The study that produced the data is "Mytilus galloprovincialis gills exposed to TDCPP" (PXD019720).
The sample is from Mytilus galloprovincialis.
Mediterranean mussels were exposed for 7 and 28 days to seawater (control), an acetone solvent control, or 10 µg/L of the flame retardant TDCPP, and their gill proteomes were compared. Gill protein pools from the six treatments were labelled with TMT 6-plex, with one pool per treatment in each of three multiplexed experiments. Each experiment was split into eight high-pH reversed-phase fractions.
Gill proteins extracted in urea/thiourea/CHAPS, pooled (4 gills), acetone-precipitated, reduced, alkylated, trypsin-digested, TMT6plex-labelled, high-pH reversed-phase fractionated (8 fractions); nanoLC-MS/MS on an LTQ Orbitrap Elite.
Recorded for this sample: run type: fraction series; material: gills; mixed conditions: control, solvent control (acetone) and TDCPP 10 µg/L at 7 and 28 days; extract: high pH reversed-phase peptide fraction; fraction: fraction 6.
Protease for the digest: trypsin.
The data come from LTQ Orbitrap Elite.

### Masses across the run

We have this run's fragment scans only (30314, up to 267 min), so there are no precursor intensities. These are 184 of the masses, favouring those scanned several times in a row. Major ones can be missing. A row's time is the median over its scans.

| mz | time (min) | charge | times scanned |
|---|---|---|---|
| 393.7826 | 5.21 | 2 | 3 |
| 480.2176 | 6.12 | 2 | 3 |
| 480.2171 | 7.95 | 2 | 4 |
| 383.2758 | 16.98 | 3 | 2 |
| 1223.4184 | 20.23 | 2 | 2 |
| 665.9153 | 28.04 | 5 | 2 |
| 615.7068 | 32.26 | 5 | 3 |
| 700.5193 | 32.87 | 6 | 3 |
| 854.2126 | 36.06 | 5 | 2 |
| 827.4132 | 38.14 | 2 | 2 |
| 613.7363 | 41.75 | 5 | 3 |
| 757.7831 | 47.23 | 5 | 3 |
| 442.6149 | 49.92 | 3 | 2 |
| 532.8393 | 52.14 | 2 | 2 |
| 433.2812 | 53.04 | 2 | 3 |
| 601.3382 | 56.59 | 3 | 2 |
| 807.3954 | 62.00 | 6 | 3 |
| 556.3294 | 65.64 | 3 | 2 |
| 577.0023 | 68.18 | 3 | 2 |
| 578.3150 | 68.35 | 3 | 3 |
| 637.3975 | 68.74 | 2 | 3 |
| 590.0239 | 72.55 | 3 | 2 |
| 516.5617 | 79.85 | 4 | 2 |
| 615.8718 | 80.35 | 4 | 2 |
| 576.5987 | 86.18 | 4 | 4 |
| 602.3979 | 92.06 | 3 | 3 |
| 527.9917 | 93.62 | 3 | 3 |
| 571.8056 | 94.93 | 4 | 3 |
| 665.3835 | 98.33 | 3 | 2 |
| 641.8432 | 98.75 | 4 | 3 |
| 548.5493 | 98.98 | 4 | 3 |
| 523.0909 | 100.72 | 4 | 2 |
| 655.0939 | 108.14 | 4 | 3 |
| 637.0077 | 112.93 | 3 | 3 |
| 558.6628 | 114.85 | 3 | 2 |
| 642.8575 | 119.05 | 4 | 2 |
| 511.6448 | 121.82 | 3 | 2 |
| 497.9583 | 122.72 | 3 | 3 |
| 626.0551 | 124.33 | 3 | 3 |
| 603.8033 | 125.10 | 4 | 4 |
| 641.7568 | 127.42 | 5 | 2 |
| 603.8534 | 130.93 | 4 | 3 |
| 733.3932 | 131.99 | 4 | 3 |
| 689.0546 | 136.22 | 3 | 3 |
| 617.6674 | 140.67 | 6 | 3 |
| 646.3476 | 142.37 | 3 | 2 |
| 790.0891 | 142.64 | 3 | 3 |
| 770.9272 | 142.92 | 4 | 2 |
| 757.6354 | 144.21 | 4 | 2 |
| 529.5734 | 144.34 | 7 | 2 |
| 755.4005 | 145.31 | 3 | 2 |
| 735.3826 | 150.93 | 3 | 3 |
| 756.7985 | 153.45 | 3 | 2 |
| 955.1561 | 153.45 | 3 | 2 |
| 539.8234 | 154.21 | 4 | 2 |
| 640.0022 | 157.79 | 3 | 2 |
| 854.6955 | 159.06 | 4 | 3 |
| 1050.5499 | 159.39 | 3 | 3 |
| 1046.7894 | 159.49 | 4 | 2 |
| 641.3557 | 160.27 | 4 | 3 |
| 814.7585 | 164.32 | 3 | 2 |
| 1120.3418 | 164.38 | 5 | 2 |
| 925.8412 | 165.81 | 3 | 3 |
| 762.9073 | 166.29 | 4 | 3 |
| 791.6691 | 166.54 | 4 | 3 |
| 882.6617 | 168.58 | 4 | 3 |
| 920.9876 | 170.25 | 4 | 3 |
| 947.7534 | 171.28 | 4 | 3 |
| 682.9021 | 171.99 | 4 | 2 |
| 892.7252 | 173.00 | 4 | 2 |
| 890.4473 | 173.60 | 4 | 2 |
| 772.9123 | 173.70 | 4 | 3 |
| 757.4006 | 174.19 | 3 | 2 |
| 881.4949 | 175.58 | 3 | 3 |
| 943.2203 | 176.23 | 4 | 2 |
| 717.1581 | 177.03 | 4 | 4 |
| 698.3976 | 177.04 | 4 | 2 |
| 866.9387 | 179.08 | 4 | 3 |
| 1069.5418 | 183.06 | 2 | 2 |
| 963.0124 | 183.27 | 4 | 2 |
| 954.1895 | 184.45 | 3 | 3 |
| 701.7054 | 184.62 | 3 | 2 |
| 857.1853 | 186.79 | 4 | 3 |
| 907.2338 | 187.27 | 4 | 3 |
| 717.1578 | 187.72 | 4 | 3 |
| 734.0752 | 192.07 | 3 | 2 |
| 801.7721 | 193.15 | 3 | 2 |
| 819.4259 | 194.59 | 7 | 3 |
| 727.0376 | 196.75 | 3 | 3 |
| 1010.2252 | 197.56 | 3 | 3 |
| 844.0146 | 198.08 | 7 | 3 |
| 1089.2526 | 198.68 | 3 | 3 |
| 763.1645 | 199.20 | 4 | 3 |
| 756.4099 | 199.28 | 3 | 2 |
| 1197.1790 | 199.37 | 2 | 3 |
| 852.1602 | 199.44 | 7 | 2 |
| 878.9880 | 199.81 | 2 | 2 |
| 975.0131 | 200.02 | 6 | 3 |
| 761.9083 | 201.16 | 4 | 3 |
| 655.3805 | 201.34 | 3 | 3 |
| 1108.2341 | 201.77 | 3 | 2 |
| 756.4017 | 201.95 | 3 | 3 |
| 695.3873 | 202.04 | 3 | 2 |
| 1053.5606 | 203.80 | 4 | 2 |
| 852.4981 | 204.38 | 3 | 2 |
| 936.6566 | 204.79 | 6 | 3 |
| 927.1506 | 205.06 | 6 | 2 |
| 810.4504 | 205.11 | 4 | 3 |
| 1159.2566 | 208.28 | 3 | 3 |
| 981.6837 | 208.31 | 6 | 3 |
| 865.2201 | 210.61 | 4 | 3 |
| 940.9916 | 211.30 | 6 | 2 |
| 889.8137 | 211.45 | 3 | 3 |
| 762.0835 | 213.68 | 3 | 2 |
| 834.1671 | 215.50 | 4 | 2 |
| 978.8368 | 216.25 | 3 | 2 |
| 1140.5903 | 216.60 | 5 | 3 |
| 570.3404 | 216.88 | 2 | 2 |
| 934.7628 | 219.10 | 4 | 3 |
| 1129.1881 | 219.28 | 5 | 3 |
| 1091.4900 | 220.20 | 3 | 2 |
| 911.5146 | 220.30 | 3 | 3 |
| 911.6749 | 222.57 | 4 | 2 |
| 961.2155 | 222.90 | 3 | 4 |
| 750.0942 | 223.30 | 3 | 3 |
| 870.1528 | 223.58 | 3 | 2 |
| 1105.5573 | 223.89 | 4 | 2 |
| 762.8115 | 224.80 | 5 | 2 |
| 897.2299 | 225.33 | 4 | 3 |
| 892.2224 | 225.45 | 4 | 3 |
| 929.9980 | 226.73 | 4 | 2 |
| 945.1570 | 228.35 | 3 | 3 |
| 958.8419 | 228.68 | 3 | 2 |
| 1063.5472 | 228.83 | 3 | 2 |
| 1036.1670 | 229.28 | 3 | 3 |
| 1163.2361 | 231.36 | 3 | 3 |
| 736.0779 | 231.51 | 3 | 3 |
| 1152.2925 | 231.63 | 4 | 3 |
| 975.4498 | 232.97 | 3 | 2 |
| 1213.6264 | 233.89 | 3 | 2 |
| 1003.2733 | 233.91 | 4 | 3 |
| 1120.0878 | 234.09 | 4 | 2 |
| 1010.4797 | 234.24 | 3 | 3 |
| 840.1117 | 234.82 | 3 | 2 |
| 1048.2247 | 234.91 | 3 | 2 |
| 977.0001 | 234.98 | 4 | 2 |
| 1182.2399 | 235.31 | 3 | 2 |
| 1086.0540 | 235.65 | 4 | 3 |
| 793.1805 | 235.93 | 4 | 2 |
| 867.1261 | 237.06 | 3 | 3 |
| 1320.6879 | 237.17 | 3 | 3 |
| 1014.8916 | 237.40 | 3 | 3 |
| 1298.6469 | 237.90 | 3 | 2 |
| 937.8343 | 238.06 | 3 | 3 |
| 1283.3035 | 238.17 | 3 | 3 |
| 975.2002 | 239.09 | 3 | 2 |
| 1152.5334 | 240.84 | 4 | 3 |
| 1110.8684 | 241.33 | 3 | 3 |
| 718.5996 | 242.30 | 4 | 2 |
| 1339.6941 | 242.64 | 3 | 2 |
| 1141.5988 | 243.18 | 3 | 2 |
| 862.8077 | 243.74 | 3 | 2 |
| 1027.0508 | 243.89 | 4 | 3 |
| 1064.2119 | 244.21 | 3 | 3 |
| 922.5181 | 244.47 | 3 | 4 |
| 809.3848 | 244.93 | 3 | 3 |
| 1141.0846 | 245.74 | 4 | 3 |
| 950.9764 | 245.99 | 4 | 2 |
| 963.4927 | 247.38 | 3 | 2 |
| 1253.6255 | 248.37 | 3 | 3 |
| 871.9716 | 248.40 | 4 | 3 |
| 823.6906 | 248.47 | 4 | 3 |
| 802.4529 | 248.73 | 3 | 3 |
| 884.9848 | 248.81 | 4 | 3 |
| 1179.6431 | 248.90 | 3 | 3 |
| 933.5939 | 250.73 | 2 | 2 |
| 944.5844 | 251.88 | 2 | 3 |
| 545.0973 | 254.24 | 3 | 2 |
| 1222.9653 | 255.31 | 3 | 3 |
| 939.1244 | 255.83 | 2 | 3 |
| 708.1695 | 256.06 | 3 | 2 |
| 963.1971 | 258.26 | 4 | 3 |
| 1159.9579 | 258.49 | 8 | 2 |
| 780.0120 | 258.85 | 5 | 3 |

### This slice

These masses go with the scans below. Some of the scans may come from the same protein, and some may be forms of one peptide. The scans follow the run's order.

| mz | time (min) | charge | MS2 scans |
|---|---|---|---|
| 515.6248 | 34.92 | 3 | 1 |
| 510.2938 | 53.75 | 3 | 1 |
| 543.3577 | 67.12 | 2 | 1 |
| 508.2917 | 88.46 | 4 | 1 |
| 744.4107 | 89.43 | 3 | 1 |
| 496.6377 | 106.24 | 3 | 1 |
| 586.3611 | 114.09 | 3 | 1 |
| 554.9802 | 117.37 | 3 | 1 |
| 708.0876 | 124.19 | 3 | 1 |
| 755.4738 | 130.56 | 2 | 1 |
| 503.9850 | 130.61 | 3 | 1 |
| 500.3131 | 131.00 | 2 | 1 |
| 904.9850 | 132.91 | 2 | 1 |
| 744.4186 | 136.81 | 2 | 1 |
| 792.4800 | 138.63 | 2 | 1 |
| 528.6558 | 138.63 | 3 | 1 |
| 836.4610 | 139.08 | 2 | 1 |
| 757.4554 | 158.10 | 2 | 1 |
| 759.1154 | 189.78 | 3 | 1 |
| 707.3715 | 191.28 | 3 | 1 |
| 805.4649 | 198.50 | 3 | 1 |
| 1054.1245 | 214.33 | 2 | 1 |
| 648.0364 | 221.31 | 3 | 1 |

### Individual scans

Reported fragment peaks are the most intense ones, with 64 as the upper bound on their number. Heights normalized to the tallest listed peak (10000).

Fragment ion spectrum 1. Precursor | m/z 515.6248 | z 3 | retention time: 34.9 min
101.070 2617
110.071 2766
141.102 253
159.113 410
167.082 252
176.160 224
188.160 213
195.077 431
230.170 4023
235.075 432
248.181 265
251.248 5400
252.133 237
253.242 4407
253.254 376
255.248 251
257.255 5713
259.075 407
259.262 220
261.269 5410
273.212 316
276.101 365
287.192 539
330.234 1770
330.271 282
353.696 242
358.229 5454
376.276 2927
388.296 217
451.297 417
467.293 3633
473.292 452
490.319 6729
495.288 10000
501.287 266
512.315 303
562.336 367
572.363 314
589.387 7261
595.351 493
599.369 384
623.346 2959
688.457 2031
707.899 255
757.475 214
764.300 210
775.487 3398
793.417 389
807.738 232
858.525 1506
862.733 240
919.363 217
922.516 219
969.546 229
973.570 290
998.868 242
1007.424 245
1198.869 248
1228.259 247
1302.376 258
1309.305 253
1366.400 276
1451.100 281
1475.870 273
Fragment matches: 495.288 [b3], 589.387 [y3], 490.319 [y2], 358.229 [b2], 230.170 [whole tag], 467.293 [a3], 775.487 [y5], 623.346 [b4], 376.276 [y1], 110.071 [immonium H], 101.070 [immonium Q], 688.457 [y4], 330.234 [a2], 858.525 [y6-CH4SO], 287.192 [b1], 595.351 [a4], 473.292 [y2-NH3], 235.075 [int(M(ox)S)], 793.417 [b6-CH4SO], 276.101 [int(QM(ox))], 572.363 [y3-NH3], 922.516 [y6], 757.475 [y5-H2O]
Matches:
* (tmt)-GAHQM(ox)SVVNK(tmt) 99%

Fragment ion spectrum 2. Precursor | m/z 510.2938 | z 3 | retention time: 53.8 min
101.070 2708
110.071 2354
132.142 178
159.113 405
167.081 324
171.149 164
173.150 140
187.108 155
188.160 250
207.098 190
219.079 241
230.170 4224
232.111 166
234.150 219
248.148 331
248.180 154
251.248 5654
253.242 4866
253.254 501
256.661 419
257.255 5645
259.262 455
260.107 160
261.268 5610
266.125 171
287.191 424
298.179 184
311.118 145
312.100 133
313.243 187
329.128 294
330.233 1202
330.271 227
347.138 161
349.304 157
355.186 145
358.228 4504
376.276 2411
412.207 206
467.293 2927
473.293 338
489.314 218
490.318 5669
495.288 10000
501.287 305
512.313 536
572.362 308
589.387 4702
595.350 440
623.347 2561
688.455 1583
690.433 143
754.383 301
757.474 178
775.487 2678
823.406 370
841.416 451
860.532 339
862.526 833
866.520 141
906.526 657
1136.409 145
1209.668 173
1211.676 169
Relative to scan 1, this peptide measures about 15.99 Da lighter. The peaks in common include scan 1's b2, b3, b4, y1, y2, y3, y4 and y5. Moved by the same mass: scan 1's y6 to 906.526.
Fragment matches: 495.288 [b3], 490.318 [y2], 589.387 [y3], 358.228 [b2], 230.170 [whole tag], 467.293 [a3], 101.070 [immonium Q], 775.487 [y5], 623.347 [b4], 376.276 [y1], 110.071 [immonium H], 688.455 [y4], 330.233 [a2], 906.526 [y6], 841.416 [b6], 595.350 [a4], 287.191 [b1], 159.113 [int(SV-CO)], 823.406 [b6-H2O], 473.293 [y2-NH3], 248.148 [b3^2+], 572.362 [y3-NH3], 754.383 [b5], 329.128 [int(QMS-H2O)], 219.079 [int(MS)], 412.207 [b6-H2O^2+], 757.474 [y5-H2O], 266.125 [int(HQ)], 232.111 [int(QM-CO)], 347.138 [int(QMS)], 260.107 [int(QM)], 187.108 [int(SV)]
Matches:
* (tmt)-GAHQMSVVNK(tmt) 99%

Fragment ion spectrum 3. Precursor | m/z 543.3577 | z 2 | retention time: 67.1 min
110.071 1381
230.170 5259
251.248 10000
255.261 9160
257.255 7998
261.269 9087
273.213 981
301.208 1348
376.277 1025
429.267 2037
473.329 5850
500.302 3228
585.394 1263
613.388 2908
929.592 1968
Fragment matches: 473.329 [y2], 230.170 [whole tag], 613.388 [b5], 429.267 [b3], 301.208 [b1], 585.394 [a5], 376.277 [y1], 273.213 [a1]
Matches:
* (tmt)-AAGLAPK(tmt) 98%

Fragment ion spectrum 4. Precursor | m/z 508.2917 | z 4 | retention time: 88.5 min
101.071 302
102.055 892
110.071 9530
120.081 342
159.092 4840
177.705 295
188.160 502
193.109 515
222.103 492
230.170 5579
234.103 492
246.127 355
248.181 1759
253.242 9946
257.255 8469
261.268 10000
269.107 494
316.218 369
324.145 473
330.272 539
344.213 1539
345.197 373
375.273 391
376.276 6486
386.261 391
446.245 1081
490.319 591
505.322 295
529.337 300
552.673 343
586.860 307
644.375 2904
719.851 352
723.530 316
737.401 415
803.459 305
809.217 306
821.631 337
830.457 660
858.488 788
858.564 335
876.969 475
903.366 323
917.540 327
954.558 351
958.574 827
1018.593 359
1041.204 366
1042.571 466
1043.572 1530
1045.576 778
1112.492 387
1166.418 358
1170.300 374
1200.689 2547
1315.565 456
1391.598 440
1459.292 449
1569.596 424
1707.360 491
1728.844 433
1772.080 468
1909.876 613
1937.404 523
Fragment matches: 110.071 [immonium H], 376.276 [y1], 230.170 [whole tag], 159.092 [immonium W], 644.375 [y3], 1200.689 [b6], 344.213 [b1], 102.055 [immonium E], 958.574 [b4], 830.457 [y4], 316.218 [a1], 101.071 [immonium Q]
Matches:
* (tmt)-NK(tmt)QEIEWHMK(tmt) 95%

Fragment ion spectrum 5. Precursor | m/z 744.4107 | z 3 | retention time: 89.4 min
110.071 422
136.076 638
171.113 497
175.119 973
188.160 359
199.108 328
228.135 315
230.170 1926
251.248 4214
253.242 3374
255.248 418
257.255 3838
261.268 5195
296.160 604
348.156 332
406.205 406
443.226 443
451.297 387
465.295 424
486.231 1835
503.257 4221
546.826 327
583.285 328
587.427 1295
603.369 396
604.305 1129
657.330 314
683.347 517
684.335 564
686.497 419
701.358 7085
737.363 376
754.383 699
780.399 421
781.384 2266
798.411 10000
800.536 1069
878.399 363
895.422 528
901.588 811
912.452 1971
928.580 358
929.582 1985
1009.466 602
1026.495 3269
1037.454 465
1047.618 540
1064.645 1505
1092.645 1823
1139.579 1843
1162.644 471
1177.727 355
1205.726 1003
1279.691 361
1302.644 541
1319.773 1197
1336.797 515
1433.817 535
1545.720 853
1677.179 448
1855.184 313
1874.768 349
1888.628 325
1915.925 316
Fragment matches: 798.411 [y8], 701.358 [y7], 503.257 [y5], 1026.495 [y10], 781.384 [y8-NH3], 929.582 [b4], 912.452 [y9], 230.170 [whole tag], 1139.579 [y11], 486.231 [y5-NH3], 1092.645 [b5], 1064.645 [a5], 587.427 [b1], 1319.773 [b7], 604.305 [y6], 800.536 [b3], 1205.726 [b6], 175.119 [y1], 1545.720 [y14], 901.588 [a4], 136.076 [immonium Y], 296.160 [int(PPT)], 1009.466 [y10-NH3], 684.335 [y7-NH3], 1302.644 [y12], 1433.817 [b8], 895.422 [y9-NH3], 683.347 [y7-H2O], 171.113 [int(PT-CO)], 465.295 [b4^2+], 780.399 [y8-H2O], 686.497 [b2], 406.205 [y4], 603.369 [b6^2+], 1177.727 [a6], 199.108 [int(PT)], 546.826 [b5^2+], 228.135 [int(LN)]
Matches:
* (tmt)-K(tmt)VNEYLNNPPTPGSSR 99%

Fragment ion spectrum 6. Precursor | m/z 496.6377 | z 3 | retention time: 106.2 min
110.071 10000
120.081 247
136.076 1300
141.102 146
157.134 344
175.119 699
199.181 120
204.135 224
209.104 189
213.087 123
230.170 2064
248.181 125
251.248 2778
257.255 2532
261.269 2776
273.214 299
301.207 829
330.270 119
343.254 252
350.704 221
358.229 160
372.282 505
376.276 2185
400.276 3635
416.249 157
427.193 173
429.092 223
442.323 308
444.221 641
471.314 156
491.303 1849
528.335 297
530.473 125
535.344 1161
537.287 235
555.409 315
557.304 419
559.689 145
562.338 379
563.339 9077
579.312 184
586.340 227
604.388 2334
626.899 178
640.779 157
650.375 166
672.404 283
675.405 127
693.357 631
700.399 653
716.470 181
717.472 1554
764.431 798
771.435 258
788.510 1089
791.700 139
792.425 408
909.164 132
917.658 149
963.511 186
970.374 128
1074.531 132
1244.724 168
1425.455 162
Fragment matches: 110.071 [immonium H], 563.339 [b3], 400.276 [b2], 604.388 [y3], 376.276 [y1], 230.170 [whole tag], 491.303 [y2], 717.472 [y4], 136.076 [immonium Y], 535.344 [a3], 788.510 [y5], 301.207 [b1], 700.399 [b4], 372.282 [a2], 273.214 [a1], 672.404 [a4], 771.435 [b5], 350.704 [b4^2+], 209.104 [int(HA)]
Matches:
* (tmt)-AVYHALLDK(tmt) 99%

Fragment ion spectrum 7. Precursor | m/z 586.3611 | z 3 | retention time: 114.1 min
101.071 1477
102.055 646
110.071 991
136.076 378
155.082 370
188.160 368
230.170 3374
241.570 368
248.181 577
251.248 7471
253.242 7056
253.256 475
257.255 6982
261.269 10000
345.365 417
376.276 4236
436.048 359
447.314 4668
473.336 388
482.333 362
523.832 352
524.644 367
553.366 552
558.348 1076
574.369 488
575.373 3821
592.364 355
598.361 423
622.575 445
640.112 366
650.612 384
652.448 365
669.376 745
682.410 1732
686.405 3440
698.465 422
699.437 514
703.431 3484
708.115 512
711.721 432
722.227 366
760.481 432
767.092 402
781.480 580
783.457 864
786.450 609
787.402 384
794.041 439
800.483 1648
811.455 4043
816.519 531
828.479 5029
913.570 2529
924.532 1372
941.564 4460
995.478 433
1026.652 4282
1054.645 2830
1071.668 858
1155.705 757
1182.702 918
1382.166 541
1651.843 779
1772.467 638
Fragment matches: 828.479 [b5], 447.314 [y2], 941.564 [b6], 1026.652 [a7], 376.276 [y1], 811.455 [b5-NH3], 575.373 [y3], 703.431 [y4], 686.405 [y4-NH3], 230.170 [whole tag], 1054.645 [b7], 913.570 [a6], 682.410 [b4-NH3], 800.483 [a5], 101.071 [immonium Q], 924.532 [b6-NH3], 558.348 [y3-NH3], 1182.702 [b8], 102.055 [immonium E], 553.366 [b3-NH3], 816.519 [y5], 699.437 [b4], 482.333 [b2-NH3]
Matches:
* (tmt)-LRAEELLQQAK(tmt) 99%

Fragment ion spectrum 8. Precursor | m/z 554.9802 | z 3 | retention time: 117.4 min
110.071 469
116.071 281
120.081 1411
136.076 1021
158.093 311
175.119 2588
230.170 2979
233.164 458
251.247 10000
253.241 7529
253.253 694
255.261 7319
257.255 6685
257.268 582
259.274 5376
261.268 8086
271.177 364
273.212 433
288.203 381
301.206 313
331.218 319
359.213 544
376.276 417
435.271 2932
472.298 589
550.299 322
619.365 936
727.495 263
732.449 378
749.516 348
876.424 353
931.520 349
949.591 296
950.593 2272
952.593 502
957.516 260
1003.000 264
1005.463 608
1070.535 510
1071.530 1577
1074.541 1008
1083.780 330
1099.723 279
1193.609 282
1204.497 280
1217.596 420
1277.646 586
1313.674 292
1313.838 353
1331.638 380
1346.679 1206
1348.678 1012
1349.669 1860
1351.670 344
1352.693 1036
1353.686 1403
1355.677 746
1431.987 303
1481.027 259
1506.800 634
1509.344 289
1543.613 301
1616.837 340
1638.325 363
Fragment matches: 230.170 [whole tag], 435.271 [y3], 175.119 [y1], 120.081 [immonium F], 136.076 [immonium Y], 1005.463 [y7], 273.212 [a1], 288.203 [y2], 271.177 [y2-NH3], 876.424 [y6], 550.299 [y4], 301.206 [b1], 158.093 [y1-NH3]
Matches:
* (tmt)-AK(tmt)EYYDFLR 90%

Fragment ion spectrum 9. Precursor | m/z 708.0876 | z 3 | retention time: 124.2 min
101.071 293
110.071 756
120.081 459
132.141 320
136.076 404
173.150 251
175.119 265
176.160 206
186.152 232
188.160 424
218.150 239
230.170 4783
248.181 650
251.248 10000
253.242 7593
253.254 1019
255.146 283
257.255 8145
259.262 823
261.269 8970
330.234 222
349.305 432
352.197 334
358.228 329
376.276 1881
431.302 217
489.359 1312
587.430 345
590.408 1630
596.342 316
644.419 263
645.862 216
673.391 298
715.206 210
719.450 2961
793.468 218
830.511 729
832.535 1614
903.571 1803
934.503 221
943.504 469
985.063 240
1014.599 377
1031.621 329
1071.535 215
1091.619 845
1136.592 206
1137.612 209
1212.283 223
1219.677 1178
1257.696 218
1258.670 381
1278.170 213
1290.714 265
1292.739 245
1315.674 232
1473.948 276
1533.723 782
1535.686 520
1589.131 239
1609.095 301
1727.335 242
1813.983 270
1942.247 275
Fragment matches: 230.170 [whole tag], 719.450 [y4], 376.276 [y1], 903.571 [y6], 590.408 [y3], 832.535 [y5], 489.359 [y2], 1219.677 [b6], 1091.619 [b5], 830.511 [b3], 120.081 [immonium F], 1014.599 [y7-NH3], 358.228 [b1], 1031.621 [y7], 101.071 [immonium Q], 1290.714 [b7], 1292.739 [y9], 330.234 [a1], 645.862 [b7^2+]
Matches:
* (tmt)-QK(tmt)DFNQAIETLK(tmt) 99%

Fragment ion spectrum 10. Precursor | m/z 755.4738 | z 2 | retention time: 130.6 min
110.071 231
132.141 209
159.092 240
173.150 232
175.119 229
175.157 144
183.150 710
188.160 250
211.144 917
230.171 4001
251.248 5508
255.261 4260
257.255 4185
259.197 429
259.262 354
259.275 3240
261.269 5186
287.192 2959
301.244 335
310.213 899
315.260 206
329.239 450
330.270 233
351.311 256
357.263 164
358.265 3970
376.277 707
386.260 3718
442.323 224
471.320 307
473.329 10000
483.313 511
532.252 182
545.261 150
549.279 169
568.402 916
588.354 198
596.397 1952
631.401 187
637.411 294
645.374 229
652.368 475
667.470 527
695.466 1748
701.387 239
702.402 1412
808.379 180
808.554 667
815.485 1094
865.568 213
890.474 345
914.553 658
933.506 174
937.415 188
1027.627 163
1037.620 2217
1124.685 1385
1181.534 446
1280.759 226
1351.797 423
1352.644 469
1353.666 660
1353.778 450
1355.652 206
Fragment matches: 473.329 [y2], 230.171 [whole tag], 358.265 [a2], 386.260 [b2], 287.192 [b1], 1037.620 [b9], 596.397 [b4], 695.466 [b5], 702.402 [y5], 1124.685 [y9], 815.485 [y6], 211.144 [int(PI)], 568.402 [a4], 310.213 [int(VPI)], 183.150 [int(PI-CO)], 376.277 [y1], 808.554 [b6], 914.553 [y7], 667.470 [a5], 483.313 [b3], 259.197 [a1], 645.374 [y4], 865.568 [b7], 588.354 [y3], 1027.627 [y8]
Matches:
* (tmt)-GVPIVLGGDPK(tmt) 99%

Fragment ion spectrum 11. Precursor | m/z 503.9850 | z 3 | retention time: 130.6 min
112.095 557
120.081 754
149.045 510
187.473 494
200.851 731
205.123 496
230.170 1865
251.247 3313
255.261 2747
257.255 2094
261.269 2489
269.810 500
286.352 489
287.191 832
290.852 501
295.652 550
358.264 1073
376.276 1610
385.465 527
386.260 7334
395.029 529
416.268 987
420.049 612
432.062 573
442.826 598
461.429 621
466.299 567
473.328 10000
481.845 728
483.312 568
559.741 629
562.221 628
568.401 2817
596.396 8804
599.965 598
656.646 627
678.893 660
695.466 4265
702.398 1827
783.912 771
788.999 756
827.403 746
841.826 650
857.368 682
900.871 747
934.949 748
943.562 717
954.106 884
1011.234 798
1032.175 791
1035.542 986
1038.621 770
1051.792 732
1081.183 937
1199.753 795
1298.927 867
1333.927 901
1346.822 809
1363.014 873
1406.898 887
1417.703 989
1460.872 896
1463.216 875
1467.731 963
The same neutral mass as scan 10, at another charge and at about the same time. The peaks in common include that scan's b1, b2, b3, b4, b5, y1, y2 and y5.
Fragment matches: 473.328 [y2], 596.396 [b4], 386.260 [b2], 695.466 [b5], 568.401 [a4], 230.170 [whole tag], 702.398 [y5], 376.276 [y1], 358.264 [a2], 287.191 [b1], 483.312 [b3]
Matches:
* (tmt)-GVPIVLGGDPK(tmt) 99%

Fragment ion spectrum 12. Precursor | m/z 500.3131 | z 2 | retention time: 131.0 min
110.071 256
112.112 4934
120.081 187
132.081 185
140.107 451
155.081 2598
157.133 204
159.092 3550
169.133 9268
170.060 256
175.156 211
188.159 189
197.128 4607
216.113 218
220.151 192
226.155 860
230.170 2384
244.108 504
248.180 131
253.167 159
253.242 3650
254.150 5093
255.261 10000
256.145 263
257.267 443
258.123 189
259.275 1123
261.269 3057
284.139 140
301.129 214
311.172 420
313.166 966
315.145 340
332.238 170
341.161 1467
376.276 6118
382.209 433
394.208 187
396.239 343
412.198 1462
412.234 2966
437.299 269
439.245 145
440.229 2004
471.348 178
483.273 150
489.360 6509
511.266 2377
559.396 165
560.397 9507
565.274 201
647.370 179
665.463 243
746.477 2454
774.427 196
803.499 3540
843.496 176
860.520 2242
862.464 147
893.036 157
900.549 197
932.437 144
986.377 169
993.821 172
Fragment matches: 560.397 [y3], 489.360 [y2], 376.276 [y1], 254.150 [int(PVG)], 159.092 [immonium W], 412.234 [a4], 230.170 [whole tag], 511.266 [b5], 440.229 [b4], 256.145 [a2], 471.348 [y2-H2O], 483.273 [a5], 284.139 [b2]
Matches:
* WPVGALK(tmt) 75%
* anything else 25%

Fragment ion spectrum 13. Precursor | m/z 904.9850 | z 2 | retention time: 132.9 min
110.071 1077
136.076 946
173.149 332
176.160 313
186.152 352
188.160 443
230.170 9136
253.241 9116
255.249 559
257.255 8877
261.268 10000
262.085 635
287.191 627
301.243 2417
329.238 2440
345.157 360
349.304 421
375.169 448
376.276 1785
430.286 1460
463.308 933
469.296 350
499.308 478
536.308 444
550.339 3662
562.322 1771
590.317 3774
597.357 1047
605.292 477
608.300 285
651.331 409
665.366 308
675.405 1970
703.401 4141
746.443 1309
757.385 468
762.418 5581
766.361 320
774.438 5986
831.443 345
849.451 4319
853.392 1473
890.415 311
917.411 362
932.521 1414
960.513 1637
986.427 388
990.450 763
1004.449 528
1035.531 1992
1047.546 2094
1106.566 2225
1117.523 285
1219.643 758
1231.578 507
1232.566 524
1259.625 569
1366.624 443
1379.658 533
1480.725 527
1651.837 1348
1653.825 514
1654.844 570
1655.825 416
Fragment matches: 230.170 [whole tag], 774.438 [b5], 762.418 [y5], 849.451 [y6], 703.401 [b4], 590.317 [b3], 550.339 [y3], 329.238 [b1], 301.243 [a1], 1106.566 [y8], 1047.546 [b7], 1035.531 [y7], 675.405 [a4], 376.276 [y1], 562.322 [a3], 960.513 [b6], 430.286 [b2], 932.521 [a6], 746.443 [a5], 463.308 [y2], 1219.643 [y9], 262.085 [int(TC(cam))], 1259.625 [b9], 1480.725 [y11], 375.169 [int(TC(cam)L)], 345.157 [int(C(cam)LA)], 831.443 [y6-H2O], 665.366 [y4]
Matches:
* (tmt)-VTC(cam)LAWSPDSSK(tmt) 99%

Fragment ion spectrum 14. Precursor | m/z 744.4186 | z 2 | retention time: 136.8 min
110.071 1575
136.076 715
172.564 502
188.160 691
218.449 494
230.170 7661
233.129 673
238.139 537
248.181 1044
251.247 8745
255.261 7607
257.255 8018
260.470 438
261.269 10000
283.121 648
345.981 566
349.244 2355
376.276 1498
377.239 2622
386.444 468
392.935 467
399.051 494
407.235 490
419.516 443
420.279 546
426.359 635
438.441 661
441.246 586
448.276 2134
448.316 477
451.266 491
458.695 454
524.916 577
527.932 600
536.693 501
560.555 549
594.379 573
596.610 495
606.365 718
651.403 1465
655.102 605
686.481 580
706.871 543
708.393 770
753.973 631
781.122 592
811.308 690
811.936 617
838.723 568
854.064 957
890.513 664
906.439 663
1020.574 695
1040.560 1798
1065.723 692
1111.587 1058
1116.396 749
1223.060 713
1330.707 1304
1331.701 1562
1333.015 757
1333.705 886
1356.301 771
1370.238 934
Fragment matches: 230.170 [whole tag], 377.239 [b1], 349.244 [a1], 448.276 [b2], 1040.560 [y7], 376.276 [y1], 651.403 [y4], 708.393 [b4], 136.076 [immonium Y], 594.379 [y3], 420.279 [a2]
Matches:
* (tmt)-FAPYEGFAK(tmt) 99%

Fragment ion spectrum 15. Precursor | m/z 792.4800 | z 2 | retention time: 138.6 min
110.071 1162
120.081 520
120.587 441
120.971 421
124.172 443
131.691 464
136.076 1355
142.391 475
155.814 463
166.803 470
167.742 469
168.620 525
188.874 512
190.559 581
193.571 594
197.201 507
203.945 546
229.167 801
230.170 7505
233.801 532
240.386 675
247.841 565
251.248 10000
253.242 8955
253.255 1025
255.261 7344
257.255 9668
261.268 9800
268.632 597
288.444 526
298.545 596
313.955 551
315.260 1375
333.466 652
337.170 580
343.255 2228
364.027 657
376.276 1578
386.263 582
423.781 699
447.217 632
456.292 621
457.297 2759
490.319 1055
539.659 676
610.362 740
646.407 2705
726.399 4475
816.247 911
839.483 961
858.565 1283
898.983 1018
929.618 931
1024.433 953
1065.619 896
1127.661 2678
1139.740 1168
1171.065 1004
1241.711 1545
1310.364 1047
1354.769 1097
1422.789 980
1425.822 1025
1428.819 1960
Fragment matches: 230.170 [whole tag], 726.399 [b5], 457.297 [b2], 646.407 [y4], 1127.661 [y9], 343.255 [b1], 376.276 [y1], 1241.711 [y10], 315.260 [a1], 858.565 [y6], 490.319 [y2], 839.483 [b6]
Matches:
* (tmt)-LNPGDLVGVNK(tmt) 99%

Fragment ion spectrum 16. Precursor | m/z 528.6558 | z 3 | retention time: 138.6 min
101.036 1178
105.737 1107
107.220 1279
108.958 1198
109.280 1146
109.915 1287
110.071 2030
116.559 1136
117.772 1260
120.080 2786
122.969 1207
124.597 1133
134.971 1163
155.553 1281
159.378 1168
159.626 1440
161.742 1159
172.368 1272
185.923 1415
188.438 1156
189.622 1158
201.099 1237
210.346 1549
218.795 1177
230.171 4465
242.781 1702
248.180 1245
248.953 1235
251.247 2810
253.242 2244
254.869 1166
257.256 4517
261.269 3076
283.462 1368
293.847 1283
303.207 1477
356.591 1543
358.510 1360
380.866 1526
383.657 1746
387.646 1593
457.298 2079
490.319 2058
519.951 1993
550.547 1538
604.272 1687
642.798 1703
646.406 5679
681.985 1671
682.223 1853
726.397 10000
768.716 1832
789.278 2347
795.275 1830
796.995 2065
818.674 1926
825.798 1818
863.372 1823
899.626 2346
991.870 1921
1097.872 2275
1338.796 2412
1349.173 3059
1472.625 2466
The same neutral mass as scan 15, in a different charge state and at about the same time. The peaks in common include scan 15's b2, b5, y2 and y4.
Fragment matches: 726.397 [b5], 646.406 [y4], 230.171 [whole tag], 457.298 [b2], 490.319 [y2]
Matches:
* (tmt)-LNPGDLVGVNK(tmt) 90%

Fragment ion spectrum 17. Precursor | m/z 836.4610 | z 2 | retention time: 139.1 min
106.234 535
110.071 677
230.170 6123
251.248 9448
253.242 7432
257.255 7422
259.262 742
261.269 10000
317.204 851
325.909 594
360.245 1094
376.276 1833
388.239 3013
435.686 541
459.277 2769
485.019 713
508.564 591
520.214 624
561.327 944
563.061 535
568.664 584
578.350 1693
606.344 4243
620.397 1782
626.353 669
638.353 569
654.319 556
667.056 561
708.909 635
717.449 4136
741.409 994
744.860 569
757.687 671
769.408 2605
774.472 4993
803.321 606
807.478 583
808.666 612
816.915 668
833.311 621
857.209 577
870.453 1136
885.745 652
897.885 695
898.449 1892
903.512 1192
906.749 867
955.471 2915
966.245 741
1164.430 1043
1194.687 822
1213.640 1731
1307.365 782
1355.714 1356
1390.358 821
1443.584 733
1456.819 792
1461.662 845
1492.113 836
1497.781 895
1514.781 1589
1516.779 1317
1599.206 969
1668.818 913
Fragment matches: 230.170 [whole tag], 774.472 [y5], 606.344 [b4], 717.449 [y4], 388.239 [b2], 955.471 [b7], 459.277 [b3], 769.408 [b5], 898.449 [b6], 376.276 [y1], 620.397 [y3], 1213.640 [y8], 578.350 [a4], 1355.714 [y10], 903.512 [y6], 870.453 [a6], 360.245 [a2], 741.409 [a5], 317.204 [b1]
Matches:
* (tmt)-SAAFYEGPPFK(tmt) 99%

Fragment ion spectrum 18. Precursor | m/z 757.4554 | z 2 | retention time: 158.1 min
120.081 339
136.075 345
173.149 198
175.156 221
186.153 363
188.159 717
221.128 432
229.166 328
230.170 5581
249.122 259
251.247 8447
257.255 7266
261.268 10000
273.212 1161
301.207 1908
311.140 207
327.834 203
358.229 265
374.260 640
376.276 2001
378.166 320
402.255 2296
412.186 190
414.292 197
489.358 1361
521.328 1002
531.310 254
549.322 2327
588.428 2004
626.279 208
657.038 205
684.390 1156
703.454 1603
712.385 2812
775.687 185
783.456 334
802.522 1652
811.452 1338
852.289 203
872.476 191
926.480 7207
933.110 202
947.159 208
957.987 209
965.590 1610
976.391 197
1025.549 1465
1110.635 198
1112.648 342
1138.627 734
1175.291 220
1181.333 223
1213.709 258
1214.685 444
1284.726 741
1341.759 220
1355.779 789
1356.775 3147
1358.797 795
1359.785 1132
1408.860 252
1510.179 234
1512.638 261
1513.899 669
Fragment matches: 926.480 [b6], 230.170 [whole tag], 712.385 [b4], 549.322 [b3], 402.255 [b2], 588.428 [y3], 376.276 [y1], 301.207 [b1], 802.522 [y5], 965.590 [y6], 703.454 [y4], 1025.549 [b7], 489.358 [y2], 811.452 [b5], 273.212 [a1], 684.390 [a4], 521.328 [a3], 1138.627 [b8], 1513.899 [precursor], 374.260 [a2], 221.128 [int(TF-CO)], 136.075 [immonium Y], 1112.648 [y7], 120.081 [immonium F], 783.456 [a5], 378.166 [int(YVD)], 249.122 [int(TF)], 1213.709 [y8], 531.310 [b3-H2O], 311.140 [int(FY)], 1110.635 [a8], 412.186 [int(TFY)]
Matches:
* (tmt)-ATFYVDVLK(tmt) 99%

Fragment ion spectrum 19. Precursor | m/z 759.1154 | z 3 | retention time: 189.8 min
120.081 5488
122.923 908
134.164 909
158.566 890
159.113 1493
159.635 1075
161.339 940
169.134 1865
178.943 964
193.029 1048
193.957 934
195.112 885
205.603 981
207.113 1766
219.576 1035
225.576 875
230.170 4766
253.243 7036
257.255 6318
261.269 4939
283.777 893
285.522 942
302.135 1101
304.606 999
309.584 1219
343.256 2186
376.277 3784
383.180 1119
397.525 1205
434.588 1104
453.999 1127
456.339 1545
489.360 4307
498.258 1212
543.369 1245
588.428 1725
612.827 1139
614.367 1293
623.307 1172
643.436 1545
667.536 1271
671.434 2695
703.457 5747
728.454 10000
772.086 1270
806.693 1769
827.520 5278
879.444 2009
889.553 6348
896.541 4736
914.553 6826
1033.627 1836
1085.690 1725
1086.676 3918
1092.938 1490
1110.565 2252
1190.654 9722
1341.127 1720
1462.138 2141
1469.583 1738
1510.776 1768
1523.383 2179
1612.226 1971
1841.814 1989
Fragment matches: 728.454 [b5], 1190.654 [b9], 914.553 [b7], 889.553 [y6], 703.457 [y4], 120.081 [immonium F], 827.520 [b6], 230.170 [whole tag], 896.541 [b7-H2O], 489.360 [y2], 376.277 [y1], 671.434 [b4], 343.256 [b1], 588.428 [y3], 1085.690 [y8], 456.339 [b2], 643.436 [a4], 543.369 [b3], 498.258 [int(PVSVD)], 302.135 [int(SVD)]
Matches:
* (tmt)-IISQGVSFEPVSVDVLK(tmt) 99%

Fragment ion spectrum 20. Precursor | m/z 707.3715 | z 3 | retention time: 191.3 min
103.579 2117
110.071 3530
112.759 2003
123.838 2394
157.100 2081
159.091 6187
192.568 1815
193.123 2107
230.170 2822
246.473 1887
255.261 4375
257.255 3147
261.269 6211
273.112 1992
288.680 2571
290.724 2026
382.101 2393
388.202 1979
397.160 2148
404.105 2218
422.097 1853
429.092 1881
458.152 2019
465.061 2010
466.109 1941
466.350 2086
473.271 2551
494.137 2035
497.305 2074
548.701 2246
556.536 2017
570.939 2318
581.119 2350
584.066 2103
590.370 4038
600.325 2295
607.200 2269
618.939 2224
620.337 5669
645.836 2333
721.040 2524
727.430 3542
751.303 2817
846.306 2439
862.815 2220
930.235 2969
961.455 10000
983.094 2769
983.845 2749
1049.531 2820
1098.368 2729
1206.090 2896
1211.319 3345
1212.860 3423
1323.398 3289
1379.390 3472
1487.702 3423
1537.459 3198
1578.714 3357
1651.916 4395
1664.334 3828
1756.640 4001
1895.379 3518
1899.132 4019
Fragment matches: 961.455 [b6], 159.091 [immonium W], 620.337 [b3], 590.370 [y3], 727.430 [y4], 110.071 [immonium H], 230.170 [whole tag], 473.271 [b2]
Matches:
* (tmt)-WGFPEDVWFHVDK(tmt) 90%

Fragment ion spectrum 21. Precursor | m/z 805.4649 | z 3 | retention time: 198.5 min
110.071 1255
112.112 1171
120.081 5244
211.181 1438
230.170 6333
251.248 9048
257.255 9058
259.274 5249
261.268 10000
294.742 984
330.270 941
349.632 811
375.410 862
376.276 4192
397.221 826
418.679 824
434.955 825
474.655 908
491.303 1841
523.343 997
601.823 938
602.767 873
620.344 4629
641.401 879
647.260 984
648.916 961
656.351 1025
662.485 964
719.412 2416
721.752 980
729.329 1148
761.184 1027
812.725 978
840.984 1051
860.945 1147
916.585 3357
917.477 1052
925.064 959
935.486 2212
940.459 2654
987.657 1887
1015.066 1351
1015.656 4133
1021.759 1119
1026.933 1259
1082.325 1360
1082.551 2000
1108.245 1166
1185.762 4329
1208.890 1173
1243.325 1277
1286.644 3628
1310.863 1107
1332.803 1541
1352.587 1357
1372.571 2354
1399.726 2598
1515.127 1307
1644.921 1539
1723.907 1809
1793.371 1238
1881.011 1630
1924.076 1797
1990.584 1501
Fragment matches: 230.170 [whole tag], 120.081 [immonium F], 620.344 [y3], 1185.762 [b7], 376.276 [y1], 1015.656 [b5], 1286.644 [y9], 916.585 [b4], 1399.726 [y10], 719.412 [y4], 935.486 [y6], 1082.551 [y7], 987.657 [a5], 491.303 [y2], 1924.076 [b13], 917.477 [y6-H2O]
Matches:
* (tmt)-DK(tmt)LTVIGFFESVEDK(tmt) 99%

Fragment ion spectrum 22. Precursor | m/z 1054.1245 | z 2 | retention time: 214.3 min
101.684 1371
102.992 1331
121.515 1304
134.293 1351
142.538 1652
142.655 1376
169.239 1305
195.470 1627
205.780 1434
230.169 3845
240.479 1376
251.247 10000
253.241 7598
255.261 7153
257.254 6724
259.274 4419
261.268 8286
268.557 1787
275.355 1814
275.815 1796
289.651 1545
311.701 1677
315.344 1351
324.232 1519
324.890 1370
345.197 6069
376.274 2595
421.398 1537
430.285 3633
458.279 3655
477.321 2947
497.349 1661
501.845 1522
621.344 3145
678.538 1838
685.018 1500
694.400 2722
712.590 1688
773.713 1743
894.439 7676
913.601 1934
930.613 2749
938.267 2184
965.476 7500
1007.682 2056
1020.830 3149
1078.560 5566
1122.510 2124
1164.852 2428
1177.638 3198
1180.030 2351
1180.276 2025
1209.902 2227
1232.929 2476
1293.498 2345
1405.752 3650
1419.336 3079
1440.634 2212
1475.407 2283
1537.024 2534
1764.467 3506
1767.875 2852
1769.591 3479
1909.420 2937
Fragment matches: 894.439 [b6], 965.476 [b7], 345.197 [b1], 1078.560 [b8], 230.169 [whole tag], 458.279 [b2], 430.285 [a2], 1177.638 [b9], 621.344 [b3], 477.321 [y2], 930.613 [y6], 376.274 [y1]
Matches:
* (tmt)-DIYTGDAIVLNLITK(tmt) 99%

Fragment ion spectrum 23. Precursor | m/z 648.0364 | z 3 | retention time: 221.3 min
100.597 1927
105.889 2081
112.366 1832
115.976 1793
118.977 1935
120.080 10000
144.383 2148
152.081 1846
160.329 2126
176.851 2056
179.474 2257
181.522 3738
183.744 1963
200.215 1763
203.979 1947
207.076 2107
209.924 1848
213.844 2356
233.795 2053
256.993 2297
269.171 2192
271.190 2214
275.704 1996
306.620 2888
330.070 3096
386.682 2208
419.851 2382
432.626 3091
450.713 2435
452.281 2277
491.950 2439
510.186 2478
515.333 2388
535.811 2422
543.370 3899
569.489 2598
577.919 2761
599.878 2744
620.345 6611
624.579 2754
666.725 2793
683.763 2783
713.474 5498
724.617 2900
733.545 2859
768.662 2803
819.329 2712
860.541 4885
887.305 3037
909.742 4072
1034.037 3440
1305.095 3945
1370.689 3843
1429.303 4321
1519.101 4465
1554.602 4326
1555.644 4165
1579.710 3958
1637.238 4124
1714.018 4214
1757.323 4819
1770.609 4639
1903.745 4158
Against scan 21, this peptide measures about 472.29 Da lighter. The peaks in common include that scan's y3. Moved by the same mass: scan 21's b5 to 543.370 (b3 here), b7 to 713.474 (b5 here).
Fragment matches: 120.080 [immonium F], 620.345 [y3], 713.474 [b5], 860.541 [b6], 543.370 [b3]
Matches:
* (tmt)-LTVIGFFESVEDK(tmt) 90%

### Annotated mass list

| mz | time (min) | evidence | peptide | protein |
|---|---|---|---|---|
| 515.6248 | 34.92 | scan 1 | (tmt)-GAHQM(ox)SVVNK(tmt) | Actin-interacting protein 1 (A0A8B6HDB4) |
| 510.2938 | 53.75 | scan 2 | (tmt)-GAHQMSVVNK(tmt) | Actin-interacting protein 1 (A0A8B6HDB4) |
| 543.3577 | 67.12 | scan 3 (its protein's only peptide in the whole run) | (tmt)-AAGLAPK(tmt) | Potassium voltage-gated channel Shaw-related subfamily C member 1 (A0A8B6FMC4) (rests on one peptide) |
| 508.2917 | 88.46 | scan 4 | (tmt)-NK(tmt)QEIEWHMK(tmt) | Uncharacterized protein (A0A8B6C591) |
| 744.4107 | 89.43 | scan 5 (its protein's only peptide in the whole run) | (tmt)-K(tmt)VNEYLNNPPTPGSSR | Proteasomal ubiquitin receptor ADRM1 (A0A8B6FA13) (rests on one peptide) |
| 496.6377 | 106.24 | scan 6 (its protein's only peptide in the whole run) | (tmt)-AVYHALLDK(tmt) | Protein arginine N-methyltransferase (A0A126Q9B4) (rests on one peptide) |
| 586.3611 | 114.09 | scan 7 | (tmt)-LRAEELLQQAK(tmt) | phosphatidylinositol-3,4,5-trisphosphate 5-phosphatase (A0A8B6HDW2) |
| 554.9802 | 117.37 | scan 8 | (tmt)-AK(tmt)EYYDFLR | Uncharacterized protein (A0A8B6C591) |
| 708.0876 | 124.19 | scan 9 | (tmt)-QK(tmt)DFNQAIETLK(tmt) | Intraflagellar transport protein 88 homolog (A0A8B6FP75) |
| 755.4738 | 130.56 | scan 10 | (tmt)-GVPIVLGGDPK(tmt) | Actin-interacting protein 1 (A0A8B6HDB4) |
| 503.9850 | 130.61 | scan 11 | (tmt)-GVPIVLGGDPK(tmt) | Actin-interacting protein 1 (A0A8B6HDB4) |
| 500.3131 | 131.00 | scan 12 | WPVGALK(tmt) (uncertain) | Uncharacterized protein (A0A8B6H3J0), if the peptide is right |
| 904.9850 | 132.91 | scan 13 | (tmt)-VTC(cam)LAWSPDSSK(tmt) | Actin-interacting protein 1 (A0A8B6HDB4) |
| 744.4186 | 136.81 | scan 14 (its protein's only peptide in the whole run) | (tmt)-FAPYEGFAK(tmt) | Cysteine-rich PDZ-binding protein (A0A8B6ES31) (rests on one peptide) |
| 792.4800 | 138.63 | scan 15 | (tmt)-LNPGDLVGVNK(tmt) | 26S proteasome regulatory subunit T5 (A0A8B6BI87) |
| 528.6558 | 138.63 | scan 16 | (tmt)-LNPGDLVGVNK(tmt) | 26S proteasome regulatory subunit T5 (A0A8B6BI87) |
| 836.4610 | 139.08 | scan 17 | (tmt)-SAAFYEGPPFK(tmt) | Actin-interacting protein 1 (A0A8B6HDB4) |
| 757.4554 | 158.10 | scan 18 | (tmt)-ATFYVDVLK(tmt) | Coatomer subunit gamma (A0A8B6BSR2) |
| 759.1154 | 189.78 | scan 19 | (tmt)-IISQGVSFEPVSVDVLK(tmt) | Actin-interacting protein 1 (A0A8B6HDB4) |
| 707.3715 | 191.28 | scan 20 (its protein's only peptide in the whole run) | (tmt)-WGFPEDVWFHVDK(tmt) | Coiled-coil domain-containing protein 25 (A0A8B6H8I6) (rests on one peptide) |
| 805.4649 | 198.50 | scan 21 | (tmt)-DK(tmt)LTVIGFFESVEDK(tmt) | Protein disulfide-isomerase (A0A8B6BL85) |
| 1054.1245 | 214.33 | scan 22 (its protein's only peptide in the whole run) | (tmt)-DIYTGDAIVLNLITK(tmt) | Proteasome subunit beta (A0A8B6C1U6) (rests on one peptide) |
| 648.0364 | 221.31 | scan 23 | (tmt)-LTVIGFFESVEDK(tmt) | Protein disulfide-isomerase (A0A8B6BL85) |

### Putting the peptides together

- Scans 1, 2, 10, 11, 13, 17 and 19: 5 peptides of Actin-interacting protein 1 (MGAL_10B076930, A0A8B6HDB4). These scans cover residues 19-29, 171-181, 434-450, 529-540 and 566-575 of its 599 residues.
- Scans 4 and 8: 2 peptides of Uncharacterized protein (MGAL_10B080878, A0A8B6C591). These scans cover residues 461-469 and 478-487 of its 678 residues.
- Scans 21 and 23: 2 peptides of Protein disulfide-isomerase (MGAL_10B042352, A0A8B6BL85). These scans cover residues 278-292 of its 617 residues.